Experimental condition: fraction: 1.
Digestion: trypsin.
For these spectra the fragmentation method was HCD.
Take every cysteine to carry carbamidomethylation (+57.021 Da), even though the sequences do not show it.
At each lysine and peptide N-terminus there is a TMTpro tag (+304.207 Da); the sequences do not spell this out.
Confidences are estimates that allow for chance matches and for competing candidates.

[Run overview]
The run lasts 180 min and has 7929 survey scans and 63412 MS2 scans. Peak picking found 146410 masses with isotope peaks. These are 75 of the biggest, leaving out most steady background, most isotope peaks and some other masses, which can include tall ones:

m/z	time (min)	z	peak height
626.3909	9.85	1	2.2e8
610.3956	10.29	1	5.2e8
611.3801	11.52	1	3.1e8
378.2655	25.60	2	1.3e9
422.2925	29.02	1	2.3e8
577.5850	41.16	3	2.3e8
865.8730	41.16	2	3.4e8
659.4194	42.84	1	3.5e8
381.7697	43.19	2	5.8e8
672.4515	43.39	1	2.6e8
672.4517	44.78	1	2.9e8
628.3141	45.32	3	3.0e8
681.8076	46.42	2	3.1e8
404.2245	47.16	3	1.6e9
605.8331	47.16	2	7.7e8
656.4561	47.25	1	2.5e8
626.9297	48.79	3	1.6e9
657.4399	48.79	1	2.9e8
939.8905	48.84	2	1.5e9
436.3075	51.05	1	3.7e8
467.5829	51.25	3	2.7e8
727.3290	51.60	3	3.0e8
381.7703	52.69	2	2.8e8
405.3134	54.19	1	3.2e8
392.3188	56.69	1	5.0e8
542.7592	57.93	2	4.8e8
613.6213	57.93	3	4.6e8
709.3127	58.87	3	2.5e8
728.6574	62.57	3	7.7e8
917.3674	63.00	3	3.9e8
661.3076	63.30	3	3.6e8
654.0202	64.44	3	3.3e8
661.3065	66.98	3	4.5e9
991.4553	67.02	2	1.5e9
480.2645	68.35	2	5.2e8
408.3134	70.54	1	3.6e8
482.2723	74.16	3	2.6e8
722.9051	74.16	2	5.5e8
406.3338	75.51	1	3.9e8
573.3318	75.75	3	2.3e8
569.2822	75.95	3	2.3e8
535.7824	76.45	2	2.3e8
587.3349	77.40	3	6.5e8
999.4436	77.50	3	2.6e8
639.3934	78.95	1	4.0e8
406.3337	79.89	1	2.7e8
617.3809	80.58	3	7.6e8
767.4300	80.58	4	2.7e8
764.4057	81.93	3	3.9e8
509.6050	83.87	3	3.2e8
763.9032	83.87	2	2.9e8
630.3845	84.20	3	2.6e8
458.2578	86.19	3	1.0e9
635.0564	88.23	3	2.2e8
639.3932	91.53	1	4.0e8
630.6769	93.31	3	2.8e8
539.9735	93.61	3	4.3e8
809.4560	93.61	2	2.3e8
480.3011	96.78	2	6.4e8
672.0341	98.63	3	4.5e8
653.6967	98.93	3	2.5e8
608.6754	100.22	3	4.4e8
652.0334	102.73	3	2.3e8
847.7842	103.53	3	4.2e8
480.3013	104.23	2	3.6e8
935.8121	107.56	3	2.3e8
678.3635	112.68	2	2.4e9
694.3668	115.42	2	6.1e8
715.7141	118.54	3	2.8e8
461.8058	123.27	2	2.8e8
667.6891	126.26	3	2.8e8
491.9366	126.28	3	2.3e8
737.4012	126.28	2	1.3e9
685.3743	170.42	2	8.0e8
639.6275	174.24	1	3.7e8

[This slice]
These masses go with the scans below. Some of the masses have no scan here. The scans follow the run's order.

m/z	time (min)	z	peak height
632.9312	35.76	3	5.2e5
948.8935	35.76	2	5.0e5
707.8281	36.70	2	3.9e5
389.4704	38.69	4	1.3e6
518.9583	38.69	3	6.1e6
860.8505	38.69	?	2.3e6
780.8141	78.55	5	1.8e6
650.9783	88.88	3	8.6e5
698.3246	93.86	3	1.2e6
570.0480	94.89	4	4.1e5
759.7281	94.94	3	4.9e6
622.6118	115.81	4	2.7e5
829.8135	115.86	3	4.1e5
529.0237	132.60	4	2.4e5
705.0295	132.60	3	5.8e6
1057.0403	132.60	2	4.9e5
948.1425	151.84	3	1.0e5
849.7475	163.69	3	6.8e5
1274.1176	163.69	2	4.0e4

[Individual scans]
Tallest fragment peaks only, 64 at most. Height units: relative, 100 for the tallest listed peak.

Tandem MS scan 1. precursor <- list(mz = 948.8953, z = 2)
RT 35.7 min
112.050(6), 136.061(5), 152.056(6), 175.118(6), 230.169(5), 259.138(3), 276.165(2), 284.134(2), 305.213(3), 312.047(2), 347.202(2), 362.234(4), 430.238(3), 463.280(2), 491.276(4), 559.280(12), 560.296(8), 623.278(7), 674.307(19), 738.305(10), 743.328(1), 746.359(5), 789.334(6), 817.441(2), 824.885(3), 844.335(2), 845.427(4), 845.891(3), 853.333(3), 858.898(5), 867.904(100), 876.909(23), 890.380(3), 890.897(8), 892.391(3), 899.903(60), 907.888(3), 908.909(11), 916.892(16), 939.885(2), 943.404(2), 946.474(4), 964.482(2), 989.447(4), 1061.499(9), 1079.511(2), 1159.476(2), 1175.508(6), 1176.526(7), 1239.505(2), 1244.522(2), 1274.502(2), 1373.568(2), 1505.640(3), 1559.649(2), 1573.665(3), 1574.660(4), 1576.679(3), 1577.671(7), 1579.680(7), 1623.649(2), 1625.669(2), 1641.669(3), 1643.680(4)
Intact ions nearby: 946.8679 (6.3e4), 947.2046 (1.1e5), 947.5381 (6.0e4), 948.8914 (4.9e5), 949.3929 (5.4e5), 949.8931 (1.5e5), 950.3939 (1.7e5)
Explained peaks:
  175.118 y1
  276.165 y2
  347.202 y3
  623.278 y5
  738.305 y6
  853.333 y7
  1239.505 y11
  362.234 b1
  491.276 b2
  844.335 b5
  943.404 b6
  1159.476 b8
  1274.502 b9
  259.138 y2-NH3
  430.238 y4-CH4SO
  559.280 y5-CH4SO
  674.307 y6-CH4SO
  789.334 y7-CH4SO
  890.380 y8-CH4SO
  989.447 y9-CH4SO
  1175.508 y11-CH4SO
  560.296 b3-H3PO4
  746.359 b5-H3PO4
  845.427 b6-H3PO4
  946.474 b7-H3PO4
  1061.499 b8-H3PO4
  1176.526 b9-H3PO4
  463.280 a2
  899.903 precursor-H3PO4++
  916.892 precursor-CH4SO++
  939.885 precursor-H2O++
  305.213 tag ion
First choice: GES(ph)GEVTDDEM(ox)ATR
Reliability: 99%

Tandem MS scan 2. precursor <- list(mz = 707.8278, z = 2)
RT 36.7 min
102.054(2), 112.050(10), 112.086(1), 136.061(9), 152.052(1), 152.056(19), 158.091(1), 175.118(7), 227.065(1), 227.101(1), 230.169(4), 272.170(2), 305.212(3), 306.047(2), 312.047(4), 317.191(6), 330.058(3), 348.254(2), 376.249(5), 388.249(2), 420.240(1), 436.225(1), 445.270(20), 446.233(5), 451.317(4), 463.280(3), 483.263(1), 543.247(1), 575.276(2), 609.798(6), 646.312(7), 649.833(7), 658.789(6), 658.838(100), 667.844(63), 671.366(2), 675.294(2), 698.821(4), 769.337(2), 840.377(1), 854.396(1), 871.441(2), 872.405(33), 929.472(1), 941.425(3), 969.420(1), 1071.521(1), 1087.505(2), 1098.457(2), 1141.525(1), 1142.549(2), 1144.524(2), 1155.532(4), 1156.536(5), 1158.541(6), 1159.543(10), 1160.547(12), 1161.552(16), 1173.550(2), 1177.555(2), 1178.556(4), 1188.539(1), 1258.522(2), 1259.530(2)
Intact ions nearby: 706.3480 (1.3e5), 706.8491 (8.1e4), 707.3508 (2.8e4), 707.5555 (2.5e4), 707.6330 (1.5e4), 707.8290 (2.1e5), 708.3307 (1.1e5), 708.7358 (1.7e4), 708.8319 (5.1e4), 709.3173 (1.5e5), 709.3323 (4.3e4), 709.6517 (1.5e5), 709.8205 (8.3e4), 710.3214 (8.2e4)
Explained peaks:
  175.118 y1
  317.191 y3
  446.233 y4
  575.276 y5
  646.312 y6
  872.405 y8
  376.249 b1
  543.247 b2
  769.337 b4
  840.377 b5
  969.420 b6
  1098.457 b7
  158.091 y1-NH3
  854.396 y8-H2O
  941.425 y9-H3PO4
  445.270 b2-H3PO4
  671.366 b4-H3PO4
  871.441 b6-H3PO4
  1071.521 b8-H3PO4
  1142.549 b9-H3PO4
  348.254 a1
  658.838 precursor-H3PO4++
  698.821 precursor-H2O++
  227.101 internal PE
  102.054 Imm-E
  112.086 Imm-R-NH3
  305.212 tag ion
First choice: AS(ph)PEAEEAAR
Reliability: 99%

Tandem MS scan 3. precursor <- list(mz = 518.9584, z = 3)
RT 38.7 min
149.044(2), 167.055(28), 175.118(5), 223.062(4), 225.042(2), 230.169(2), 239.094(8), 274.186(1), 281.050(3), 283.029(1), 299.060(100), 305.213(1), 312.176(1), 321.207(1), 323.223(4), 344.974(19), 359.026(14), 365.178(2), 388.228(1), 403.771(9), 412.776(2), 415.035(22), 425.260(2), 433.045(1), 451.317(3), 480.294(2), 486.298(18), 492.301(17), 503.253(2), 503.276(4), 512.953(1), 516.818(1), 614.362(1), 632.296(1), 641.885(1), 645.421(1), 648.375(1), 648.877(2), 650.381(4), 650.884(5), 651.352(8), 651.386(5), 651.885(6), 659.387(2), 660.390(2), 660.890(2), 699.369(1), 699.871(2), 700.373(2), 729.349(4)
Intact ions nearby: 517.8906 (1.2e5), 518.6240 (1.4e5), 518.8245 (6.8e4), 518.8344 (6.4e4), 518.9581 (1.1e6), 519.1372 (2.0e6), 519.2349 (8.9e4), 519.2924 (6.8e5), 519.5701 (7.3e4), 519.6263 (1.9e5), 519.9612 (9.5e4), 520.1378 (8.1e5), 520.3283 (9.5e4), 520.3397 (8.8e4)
Explained peaks:
  175.118 y1
  312.176 y2
  425.260 y3
  651.352 y5
  403.771 b2-H3PO4++
  516.818 b4-H3PO4++
  641.885 b6-H3PO4++
  486.298 precursor-H3PO4+++
  512.953 precursor-H2O+++
  305.213 tag ion
First choice: KS(ph)PEIHR
Reliability: 75%

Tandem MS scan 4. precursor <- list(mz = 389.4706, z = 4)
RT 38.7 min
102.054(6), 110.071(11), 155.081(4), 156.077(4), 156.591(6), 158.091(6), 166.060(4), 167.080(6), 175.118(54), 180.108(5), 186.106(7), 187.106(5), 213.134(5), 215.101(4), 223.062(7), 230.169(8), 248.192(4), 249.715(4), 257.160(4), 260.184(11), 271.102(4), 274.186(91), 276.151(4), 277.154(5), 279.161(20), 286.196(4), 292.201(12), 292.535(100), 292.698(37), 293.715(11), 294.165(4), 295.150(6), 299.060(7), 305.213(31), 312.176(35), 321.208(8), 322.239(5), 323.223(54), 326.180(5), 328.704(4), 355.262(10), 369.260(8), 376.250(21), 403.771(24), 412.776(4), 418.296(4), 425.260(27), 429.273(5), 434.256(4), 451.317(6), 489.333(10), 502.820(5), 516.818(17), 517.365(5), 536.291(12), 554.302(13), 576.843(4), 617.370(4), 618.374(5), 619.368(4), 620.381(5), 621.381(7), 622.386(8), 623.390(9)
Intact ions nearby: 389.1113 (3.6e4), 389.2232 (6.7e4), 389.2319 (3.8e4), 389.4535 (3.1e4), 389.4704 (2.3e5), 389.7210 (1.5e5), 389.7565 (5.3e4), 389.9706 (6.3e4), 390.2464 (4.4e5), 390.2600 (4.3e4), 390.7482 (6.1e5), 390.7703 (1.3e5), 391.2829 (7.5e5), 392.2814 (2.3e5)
Explained peaks:
  175.118 y1
  312.176 y2
  156.591 y2++
  425.260 y3
  213.134 y3++
  554.302 y4
  326.180 y5++
  369.260 b1++
  158.091 y1-NH3
  294.165 y2-H2O
  295.150 y2-NH3
  536.291 y4-H2O
  403.771 b2-H3PO4++
  516.818 b4-H3PO4++
  102.054 Imm-E
  110.071 Imm-H
  305.213 tag ion
First choice: KS(ph)PEIHR
Reliability: 99%

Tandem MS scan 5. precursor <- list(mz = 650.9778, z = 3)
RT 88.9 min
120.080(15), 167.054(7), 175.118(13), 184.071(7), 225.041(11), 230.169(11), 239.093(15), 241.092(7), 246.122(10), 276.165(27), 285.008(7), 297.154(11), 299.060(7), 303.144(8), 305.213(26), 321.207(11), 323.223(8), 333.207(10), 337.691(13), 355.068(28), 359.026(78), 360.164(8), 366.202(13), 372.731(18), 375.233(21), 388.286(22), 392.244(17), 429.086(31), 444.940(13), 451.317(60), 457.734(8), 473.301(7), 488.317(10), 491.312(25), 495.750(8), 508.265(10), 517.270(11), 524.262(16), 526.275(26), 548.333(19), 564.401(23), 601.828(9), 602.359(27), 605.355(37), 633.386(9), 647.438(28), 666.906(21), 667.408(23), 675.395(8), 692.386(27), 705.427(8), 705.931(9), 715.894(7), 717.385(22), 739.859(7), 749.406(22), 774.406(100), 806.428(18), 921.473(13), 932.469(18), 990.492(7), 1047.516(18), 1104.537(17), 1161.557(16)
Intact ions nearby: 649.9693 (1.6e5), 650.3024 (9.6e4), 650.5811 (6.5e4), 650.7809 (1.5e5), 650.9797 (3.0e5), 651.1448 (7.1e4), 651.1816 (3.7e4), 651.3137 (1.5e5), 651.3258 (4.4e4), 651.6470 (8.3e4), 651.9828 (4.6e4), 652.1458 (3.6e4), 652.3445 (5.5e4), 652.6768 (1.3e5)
Explained peaks:
  175.118 y1
  276.165 y2
  375.233 y3
  488.317 y4
  602.359 y5
  717.385 y6
  774.406 y7
  921.473 y8
  392.244 b1
  491.312 b2
  548.333 b3
  605.355 b4
  692.386 b5
  749.406 b6
  806.428 b7
  990.492 y9-H3PO4
  495.750 y9-H3PO4++
  1047.516 y10-H3PO4
  524.262 y10-H3PO4++
  1104.537 y11-H3PO4
  1161.557 y12-H3PO4
  473.301 b2-H2O
  932.469 b9-H3PO4
  120.080 Imm-F
  305.213 tag ion
First choice: SVGGSGGGS(ph)FGDNLVTR
Reliability: 99%

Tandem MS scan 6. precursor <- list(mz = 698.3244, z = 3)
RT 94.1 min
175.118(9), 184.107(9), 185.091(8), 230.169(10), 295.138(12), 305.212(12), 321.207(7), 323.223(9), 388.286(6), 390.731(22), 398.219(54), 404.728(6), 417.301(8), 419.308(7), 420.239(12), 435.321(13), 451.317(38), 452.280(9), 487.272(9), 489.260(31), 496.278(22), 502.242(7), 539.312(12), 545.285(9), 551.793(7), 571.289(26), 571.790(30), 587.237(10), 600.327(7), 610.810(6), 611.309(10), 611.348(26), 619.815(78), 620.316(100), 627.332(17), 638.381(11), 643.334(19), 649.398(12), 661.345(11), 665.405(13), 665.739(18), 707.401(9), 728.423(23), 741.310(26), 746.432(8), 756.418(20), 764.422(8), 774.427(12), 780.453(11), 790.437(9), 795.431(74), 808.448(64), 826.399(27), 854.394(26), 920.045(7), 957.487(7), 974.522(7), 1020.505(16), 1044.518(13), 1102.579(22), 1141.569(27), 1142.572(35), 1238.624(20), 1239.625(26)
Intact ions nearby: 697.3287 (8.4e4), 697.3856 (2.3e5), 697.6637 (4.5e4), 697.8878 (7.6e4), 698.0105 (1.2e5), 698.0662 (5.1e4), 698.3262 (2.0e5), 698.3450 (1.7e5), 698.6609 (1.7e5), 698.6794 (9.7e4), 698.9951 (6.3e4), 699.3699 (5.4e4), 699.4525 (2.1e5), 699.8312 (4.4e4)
Explained peaks:
  451.317 y1
  611.348 y2
  795.431 y4
  398.219 y4++
  452.280 b1
  539.312 b2
  638.381 b3
  545.285 y7-H3PO4++
  707.401 b4-H3PO4
  808.448 b5-H3PO4
  305.212 tag ion
First choice: FSVS(ph)TPS(ph)QPSCK
Reliability: 55%
Other possibilities: FSVST(ph)PS(ph)QPSCK (prob. 45%)

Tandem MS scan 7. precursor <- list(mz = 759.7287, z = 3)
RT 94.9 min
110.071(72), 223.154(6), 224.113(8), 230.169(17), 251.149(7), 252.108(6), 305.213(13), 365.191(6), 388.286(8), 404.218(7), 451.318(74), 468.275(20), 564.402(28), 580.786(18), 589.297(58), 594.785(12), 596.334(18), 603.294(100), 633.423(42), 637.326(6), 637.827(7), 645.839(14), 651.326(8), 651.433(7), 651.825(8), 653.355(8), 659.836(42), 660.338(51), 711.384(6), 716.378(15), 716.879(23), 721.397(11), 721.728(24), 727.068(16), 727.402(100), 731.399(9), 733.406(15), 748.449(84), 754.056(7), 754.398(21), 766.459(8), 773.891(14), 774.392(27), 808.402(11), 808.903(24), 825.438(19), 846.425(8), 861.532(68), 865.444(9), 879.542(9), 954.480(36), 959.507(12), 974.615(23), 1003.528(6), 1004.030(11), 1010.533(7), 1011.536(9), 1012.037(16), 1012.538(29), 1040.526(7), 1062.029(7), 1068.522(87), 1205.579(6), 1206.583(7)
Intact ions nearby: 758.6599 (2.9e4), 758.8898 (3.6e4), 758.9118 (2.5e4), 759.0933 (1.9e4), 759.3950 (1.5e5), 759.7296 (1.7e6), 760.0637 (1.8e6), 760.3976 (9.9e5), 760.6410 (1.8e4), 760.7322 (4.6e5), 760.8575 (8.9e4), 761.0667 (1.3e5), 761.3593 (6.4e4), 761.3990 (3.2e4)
Explained peaks:
  451.318 y1
  564.402 y2
  731.399 y3
  846.425 y4
  959.507 y5
  468.275 b1
  596.334 b2
  653.355 b3
  754.398 b4
  825.438 b5
  954.480 b6
  1068.522 b7
  1205.579 b8
  603.294 b8++
  659.836 b9++
  716.378 b10++
  773.891 b11++
  633.423 y3-H3PO4
  748.449 y4-H3PO4
  861.532 y5-H3PO4
  974.615 y6-H3PO4
  594.785 b8-NH3++
  651.326 b9-NH3++
  1040.526 a7
  727.068 precursor-H3PO4+++
  754.056 precursor-NH3+++
  223.154 internal HL-CO
  224.113 internal NH-CO
  251.149 internal HL
  252.108 internal NH
  365.191 internal NHL
  110.071 Imm-H
  305.213 tag ion
  651.825 b9-NH3++ isotope
  660.338 b9++ isotope
  716.879 b10++ isotope
  774.392 b11++ isotope
  1206.583 b8 isotope
First choice: YQGTAENHLIDS(ph)IK
Reliability: 99%

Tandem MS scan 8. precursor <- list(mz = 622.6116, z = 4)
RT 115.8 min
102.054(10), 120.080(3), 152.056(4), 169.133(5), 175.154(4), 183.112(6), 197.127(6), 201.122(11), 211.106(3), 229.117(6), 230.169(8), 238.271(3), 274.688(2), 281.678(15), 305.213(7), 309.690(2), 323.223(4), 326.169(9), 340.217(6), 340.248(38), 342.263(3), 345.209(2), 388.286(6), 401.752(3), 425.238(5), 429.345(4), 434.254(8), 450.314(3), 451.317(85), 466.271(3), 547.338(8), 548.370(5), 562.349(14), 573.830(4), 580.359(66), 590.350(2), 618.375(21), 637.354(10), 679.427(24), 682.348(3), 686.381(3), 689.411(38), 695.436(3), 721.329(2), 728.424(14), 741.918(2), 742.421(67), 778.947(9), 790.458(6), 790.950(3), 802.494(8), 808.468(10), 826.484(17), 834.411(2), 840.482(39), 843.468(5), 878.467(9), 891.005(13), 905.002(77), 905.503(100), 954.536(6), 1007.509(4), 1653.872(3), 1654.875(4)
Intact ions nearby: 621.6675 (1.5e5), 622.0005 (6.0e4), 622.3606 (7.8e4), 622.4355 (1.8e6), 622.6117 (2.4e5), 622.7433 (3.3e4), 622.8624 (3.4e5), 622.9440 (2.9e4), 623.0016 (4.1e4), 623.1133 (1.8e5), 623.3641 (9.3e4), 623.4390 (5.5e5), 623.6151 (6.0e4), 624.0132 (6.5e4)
Explained peaks:
  451.317 y1
  580.359 y2
  679.427 y3
  340.217 y3++
  808.468 y4
  778.947 y11++
  843.468 y12++
  434.254 b1
  547.338 b2
  618.375 b3
  689.411 b4
  802.494 b5
  637.354 b9++
  742.421 b11++
  790.950 b12++
  840.482 b13++
  905.002 b14++
  954.536 b15++
  562.349 y2-H2O
  281.678 y2-H2O++
  790.458 y4-H2O
  741.918 y10-NH3++
  891.005 y13-H2O++
  169.133 internal PV-CO
  197.127 internal PV
  201.122 internal VE-CO
  211.106 internal VE-H2O
  229.117 internal VE
  326.169 internal PVE
  425.238 internal PVEV
  102.054 Imm-E
  305.213 tag ion
  905.503 b14++ isotope
First choice: EIAALEGERPLPVEVEK
Reliability: 99%

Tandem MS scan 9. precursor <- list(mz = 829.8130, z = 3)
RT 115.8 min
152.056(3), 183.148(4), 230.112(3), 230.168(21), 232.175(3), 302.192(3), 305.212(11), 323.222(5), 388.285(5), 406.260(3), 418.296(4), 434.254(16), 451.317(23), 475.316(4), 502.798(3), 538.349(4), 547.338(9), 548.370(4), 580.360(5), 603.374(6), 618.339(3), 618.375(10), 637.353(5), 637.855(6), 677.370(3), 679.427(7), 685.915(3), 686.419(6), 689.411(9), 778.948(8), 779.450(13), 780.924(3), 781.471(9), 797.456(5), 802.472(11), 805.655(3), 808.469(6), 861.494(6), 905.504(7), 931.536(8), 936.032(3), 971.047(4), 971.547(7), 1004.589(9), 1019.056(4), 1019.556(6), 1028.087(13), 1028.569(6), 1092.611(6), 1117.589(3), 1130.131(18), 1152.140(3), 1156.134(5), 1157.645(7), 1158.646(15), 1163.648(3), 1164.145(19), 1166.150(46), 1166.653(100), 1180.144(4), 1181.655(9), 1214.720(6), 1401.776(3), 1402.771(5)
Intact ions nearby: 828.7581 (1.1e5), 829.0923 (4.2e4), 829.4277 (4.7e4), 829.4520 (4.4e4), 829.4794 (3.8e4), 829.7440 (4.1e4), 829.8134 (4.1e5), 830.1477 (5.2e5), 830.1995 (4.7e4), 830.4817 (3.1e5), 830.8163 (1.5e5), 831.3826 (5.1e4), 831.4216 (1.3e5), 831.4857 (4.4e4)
The same neutral mass as scan 8, at another charge and at about the same time. Recurring here: that scan's b3, b4, b9++, y1, y2, y3, y4 and y11++.
Explained peaks:
  451.317 y1
  580.360 y2
  679.427 y3
  808.469 y4
  1004.589 y6
  502.798 y6++
  1214.720 y8
  685.915 y9++
  778.948 y11++
  971.047 y15++
  434.254 b1
  547.338 b2
  618.375 b3
  689.411 b4
  931.536 b6
  1117.589 b8
  637.353 b9++
  1019.056 b16++
  677.370 b10-NH3++
  406.260 a1
  305.212 tag ion
  637.855 b9++ isotope
  779.450 y11++ isotope
  971.547 y15++ isotope
  1019.556 b16++ isotope
First choice: EIAALEGERPLPVEVEK
Reliability: 99%

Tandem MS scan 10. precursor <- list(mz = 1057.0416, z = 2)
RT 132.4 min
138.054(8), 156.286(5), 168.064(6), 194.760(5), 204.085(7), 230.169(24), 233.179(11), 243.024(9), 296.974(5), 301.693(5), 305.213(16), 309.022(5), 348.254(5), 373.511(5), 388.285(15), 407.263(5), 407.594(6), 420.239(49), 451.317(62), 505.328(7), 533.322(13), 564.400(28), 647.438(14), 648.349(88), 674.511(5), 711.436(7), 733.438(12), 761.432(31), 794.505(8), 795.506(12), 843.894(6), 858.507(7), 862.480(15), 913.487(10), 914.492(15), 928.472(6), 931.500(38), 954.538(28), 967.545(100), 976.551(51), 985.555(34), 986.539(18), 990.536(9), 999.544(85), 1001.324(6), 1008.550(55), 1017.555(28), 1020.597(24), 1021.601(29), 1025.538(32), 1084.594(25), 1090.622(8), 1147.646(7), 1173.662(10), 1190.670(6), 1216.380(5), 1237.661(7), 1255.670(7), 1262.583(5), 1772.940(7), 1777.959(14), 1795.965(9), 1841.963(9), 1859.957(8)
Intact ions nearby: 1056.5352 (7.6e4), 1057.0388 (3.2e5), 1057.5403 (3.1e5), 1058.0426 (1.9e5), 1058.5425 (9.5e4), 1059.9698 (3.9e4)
Explained peaks:
  451.317 y1
  564.400 y2
  711.436 y3
  858.507 y4
  1084.594 y6
  420.239 b1
  533.322 b2
  648.349 b3
  761.432 b4
  862.480 b5
  647.438 y3-CH4SO
  794.505 y4-CH4SO
  1020.597 y6-CH4SO
  931.500 b6-H3PO4
  505.328 a2
  733.438 a4
  305.213 tag ion
  1021.601 y6-CH4SO isotope
First choice: DIDITS(ph)PEFM(ox)IK
Reliability: 99%

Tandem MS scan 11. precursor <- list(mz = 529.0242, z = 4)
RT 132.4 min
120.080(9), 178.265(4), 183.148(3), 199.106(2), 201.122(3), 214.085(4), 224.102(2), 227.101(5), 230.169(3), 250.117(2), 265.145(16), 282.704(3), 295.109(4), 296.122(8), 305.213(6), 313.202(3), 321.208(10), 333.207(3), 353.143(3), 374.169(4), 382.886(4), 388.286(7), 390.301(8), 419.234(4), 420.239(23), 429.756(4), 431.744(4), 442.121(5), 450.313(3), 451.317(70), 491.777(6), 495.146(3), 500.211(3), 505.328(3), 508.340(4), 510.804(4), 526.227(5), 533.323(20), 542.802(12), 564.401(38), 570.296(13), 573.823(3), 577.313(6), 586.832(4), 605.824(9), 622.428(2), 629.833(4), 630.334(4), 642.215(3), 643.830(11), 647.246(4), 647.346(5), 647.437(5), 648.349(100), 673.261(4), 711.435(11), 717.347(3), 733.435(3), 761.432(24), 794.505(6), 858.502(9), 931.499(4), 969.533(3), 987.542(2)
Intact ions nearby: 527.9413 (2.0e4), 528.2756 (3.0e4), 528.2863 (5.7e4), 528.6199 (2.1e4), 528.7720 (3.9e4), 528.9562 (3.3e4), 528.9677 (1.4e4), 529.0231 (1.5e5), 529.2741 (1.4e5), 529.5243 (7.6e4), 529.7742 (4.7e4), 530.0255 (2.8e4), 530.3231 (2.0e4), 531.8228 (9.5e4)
Same neutral mass as scan 10, at another charge and at about the same time. The peaks in common include scan 10's b1, b2, b3, b4, y1, y2, y3 and y4.
Explained peaks:
  451.317 y1
  564.401 y2
  282.704 y2++
  711.435 y3
  858.502 y4
  429.756 y4++
  987.542 y5
  542.802 y6++
  420.239 b1
  533.323 b2
  648.349 b3
  761.432 b4
  647.437 y3-CH4SO
  794.505 y4-CH4SO
  969.533 y5-H2O
  510.804 y6-CH4SO++
  577.313 y7-H3PO4++
  630.334 b3-H2O
  931.499 b6-H3PO4
  505.328 a2
  733.435 a4
  199.106 internal PE-CO
  227.101 internal PE
  295.109 internal FM(ox)
  374.169 internal PEF
  495.146 internal TS(ph)PE
  120.080 Imm-F
  305.213 tag ion
First choice: DIDITS(ph)PEFM(ox)IK
Reliability: 98%

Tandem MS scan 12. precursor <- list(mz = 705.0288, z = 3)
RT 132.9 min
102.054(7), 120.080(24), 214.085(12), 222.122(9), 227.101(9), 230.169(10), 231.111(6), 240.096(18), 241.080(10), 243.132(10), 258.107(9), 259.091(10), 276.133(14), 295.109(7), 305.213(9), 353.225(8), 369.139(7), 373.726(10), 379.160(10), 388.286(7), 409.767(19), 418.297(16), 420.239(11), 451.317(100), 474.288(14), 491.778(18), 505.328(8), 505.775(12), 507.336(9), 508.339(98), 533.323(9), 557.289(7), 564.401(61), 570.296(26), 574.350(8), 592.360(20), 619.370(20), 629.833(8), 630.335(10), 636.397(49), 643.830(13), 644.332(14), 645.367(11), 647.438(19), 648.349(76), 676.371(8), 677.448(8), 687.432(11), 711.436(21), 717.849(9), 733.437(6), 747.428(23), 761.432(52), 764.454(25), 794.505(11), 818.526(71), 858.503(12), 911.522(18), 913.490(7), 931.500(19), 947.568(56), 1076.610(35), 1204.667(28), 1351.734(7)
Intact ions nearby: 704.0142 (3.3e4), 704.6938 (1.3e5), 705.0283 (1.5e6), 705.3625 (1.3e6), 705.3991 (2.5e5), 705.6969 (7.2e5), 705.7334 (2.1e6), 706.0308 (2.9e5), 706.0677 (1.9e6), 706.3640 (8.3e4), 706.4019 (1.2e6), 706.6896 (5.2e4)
Same neutral mass as scan 11, in a different charge state. Recurring here: scan 11's b1, b2, b3, b4, y1, y2, y3 and y4.
Explained peaks:
  451.317 y1
  564.401 y2
  711.436 y3
  858.503 y4
  420.239 b1
  533.323 b2
  648.349 b3
  761.432 b4
  647.438 y3-CH4SO
  794.505 y4-CH4SO
  630.335 b3-H2O
  931.500 b6-H3PO4
  505.328 a2
  733.437 a4
  102.054 Imm-E
  120.080 Imm-F
  305.213 tag ion
First choice: DIDITS(ph)PEFM(ox)IK
Reliability: 90%
Other possibilities: DIDIT(ph)SPEFM(ox)IK (prob. 10%)

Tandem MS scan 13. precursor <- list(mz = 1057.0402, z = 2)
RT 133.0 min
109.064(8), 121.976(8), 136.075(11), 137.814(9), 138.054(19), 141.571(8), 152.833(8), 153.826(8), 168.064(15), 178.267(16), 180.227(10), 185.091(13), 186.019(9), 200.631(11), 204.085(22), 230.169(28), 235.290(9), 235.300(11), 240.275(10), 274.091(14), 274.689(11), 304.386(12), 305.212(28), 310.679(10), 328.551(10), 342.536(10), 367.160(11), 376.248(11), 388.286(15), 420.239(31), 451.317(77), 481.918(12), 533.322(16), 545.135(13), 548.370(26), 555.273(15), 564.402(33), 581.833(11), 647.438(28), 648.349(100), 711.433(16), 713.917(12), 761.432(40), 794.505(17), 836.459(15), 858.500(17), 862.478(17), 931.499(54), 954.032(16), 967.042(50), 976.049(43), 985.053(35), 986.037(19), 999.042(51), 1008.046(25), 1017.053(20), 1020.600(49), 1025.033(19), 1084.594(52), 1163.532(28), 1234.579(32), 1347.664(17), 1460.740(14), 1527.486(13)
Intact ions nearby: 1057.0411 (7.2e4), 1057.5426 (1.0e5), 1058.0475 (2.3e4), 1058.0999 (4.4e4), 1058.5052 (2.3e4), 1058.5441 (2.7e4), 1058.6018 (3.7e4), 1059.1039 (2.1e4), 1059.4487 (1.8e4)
The same neutral mass as scan 12, at another charge and at about the same time. Recurring here: scan 12's b1, b2, b3, b4, y1, y2, y3 and y4.
Explained peaks:
  451.317 y1
  564.402 y2
  711.433 y3
  858.500 y4
  1084.594 y6
  420.239 b1
  533.322 b2
  648.349 b3
  761.432 b4
  862.478 b5
  647.438 y3-CH4SO
  794.505 y4-CH4SO
  1020.600 y6-CH4SO
  931.499 b6-H3PO4
  1008.046 precursor-H3PO4++
  1025.033 precursor-CH4SO++
  305.212 tag ion
First choice: DIDITS(ph)PEFM(ox)IK
Reliability: 99%

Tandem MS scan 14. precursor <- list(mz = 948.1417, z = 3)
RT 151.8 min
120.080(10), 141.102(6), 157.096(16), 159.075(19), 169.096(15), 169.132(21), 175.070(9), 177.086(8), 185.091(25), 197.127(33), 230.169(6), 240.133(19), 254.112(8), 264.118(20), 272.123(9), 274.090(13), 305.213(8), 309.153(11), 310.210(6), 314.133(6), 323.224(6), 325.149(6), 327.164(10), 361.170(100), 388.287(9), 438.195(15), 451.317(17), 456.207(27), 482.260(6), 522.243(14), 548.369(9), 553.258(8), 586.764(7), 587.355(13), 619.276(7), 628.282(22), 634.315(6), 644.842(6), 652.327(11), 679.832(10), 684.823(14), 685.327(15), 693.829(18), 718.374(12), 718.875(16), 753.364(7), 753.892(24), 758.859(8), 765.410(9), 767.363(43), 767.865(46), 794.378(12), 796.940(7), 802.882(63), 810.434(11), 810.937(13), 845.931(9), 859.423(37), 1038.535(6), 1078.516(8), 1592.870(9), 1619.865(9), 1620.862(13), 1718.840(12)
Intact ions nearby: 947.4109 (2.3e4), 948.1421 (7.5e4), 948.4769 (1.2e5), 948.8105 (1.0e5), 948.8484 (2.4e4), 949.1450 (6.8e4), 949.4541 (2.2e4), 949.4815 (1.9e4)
Explained peaks:
  177.086 y2
  264.118 y3
  361.170 y4
  685.327 b3
  522.243 b7++
  586.764 b8++
  693.829 b10++
  767.363 b11++
  802.882 b12++
  859.423 b13++
  159.075 y2-H2O
  587.355 b3-H3PO4
  628.282 b9-H2O++
  644.842 b10-H3PO4++
  684.823 b10-H2O++
  718.374 b11-H3PO4++
  753.892 b12-H3PO4++
  1619.865 b13-H3PO4
  810.434 b13-H3PO4++
  1078.516 b18-NH3++
  141.102 internal PA-CO
  157.096 internal PS-CO
  169.096 internal PA
  169.132 internal PV-CO
  175.070 internal SS
  185.091 internal PS
  197.127 internal PV
  240.133 internal PAA
  254.112 internal PSS-H2O
  272.123 internal PSS
  310.210 internal PVI
  314.133 internal SEP
  327.164 internal PAAS
  456.207 internal PAASE
  553.258 internal PAASEP
  120.080 Imm-F
  305.213 tag ion
  718.875 b11-H3PO4++ isotope
  767.865 b11++ isotope
  810.937 b13-H3PO4++ isotope
  1620.862 b13-H3PO4 isotope
First choice: RGS(ph)GSVDETLFALPAASEPVIPSSA
Reliability: 40%
Other possibilities: RGSGS(ph)VDETLFALPAASEPVIPSSA (prob. 40%); RGSGSVDET(ph)LFALPAASEPVIPSSA (prob. 10%)

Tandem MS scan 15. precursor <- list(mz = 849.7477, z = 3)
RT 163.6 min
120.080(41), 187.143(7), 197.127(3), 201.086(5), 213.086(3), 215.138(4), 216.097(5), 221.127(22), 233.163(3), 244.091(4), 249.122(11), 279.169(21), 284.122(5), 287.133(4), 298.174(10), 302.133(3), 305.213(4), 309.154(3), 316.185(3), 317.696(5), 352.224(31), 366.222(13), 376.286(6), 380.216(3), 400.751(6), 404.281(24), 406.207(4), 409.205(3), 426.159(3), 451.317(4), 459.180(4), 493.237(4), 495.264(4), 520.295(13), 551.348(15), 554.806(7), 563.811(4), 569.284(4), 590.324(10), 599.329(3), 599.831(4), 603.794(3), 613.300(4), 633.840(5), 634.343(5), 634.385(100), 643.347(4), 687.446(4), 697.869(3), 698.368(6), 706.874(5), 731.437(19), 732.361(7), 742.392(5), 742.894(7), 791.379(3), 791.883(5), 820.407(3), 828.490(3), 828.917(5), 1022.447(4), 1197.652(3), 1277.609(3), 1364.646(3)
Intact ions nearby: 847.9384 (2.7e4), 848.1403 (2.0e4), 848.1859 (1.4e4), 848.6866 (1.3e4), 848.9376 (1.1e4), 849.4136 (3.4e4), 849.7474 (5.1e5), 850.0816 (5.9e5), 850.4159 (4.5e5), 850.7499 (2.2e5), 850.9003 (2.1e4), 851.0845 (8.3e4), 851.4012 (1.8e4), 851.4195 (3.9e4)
Explained peaks:
  279.169 y2
  380.216 y3
  404.281 b1
  551.348 b2
  732.361 b3
  634.385 b3-H3PO4
  731.437 b4-H3PO4
  828.490 b5-H3PO4
  1197.652 b9-H3PO4
  1277.609 b9-H2O
  1364.646 b10-H2O
  376.286 a1
  187.143 internal TL-CO
  197.127 internal TL-H2O
  201.086 internal AE
  215.138 internal TL
  216.097 internal SQ
  221.127 internal TF-CO
  244.091 internal AGD
  249.122 internal TF
  284.122 internal AET-H2O
  287.133 internal ASQ
  298.174 internal TLT-H2O
  302.133 internal AET
  309.154 internal PPN
  316.185 internal TLT
  406.207 internal PPPN
  493.237 internal PPPNS
  120.080 Imm-F
  305.213 tag ion
First choice: VFT(ph)PPPNSASQAGDAETLTFI
Reliability: 90%

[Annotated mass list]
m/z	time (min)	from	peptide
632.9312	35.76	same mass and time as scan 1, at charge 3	GES(ph)GEVTDDEM(ox)ATR
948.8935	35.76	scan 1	GES(ph)GEVTDDEM(ox)ATR
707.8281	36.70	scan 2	AS(ph)PEAEEAAR
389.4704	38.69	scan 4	KS(ph)PEIHR
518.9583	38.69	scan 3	KS(ph)PEIHR (uncertain)
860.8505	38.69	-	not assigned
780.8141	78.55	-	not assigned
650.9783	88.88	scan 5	SVGGSGGGS(ph)FGDNLVTR
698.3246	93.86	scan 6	FSVS(ph)TPS(ph)QPSCK (site uncertain)
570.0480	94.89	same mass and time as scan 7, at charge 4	YQGTAENHLIDS(ph)IK
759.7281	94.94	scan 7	YQGTAENHLIDS(ph)IK
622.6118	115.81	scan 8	EIAALEGERPLPVEVEK
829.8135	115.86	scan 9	EIAALEGERPLPVEVEK
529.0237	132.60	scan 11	DIDITS(ph)PEFM(ox)IK
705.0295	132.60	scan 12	DIDITS(ph)PEFM(ox)IK (site uncertain)
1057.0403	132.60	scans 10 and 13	DIDITS(ph)PEFM(ox)IK
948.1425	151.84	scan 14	RGS(ph)GSVDETLFALPAASEPVIPSSA (site uncertain)
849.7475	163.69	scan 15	VFT(ph)PPPNSASQAGDAETLTFI
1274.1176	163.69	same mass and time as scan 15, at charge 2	VFT(ph)PPPNSASQAGDAETLTFI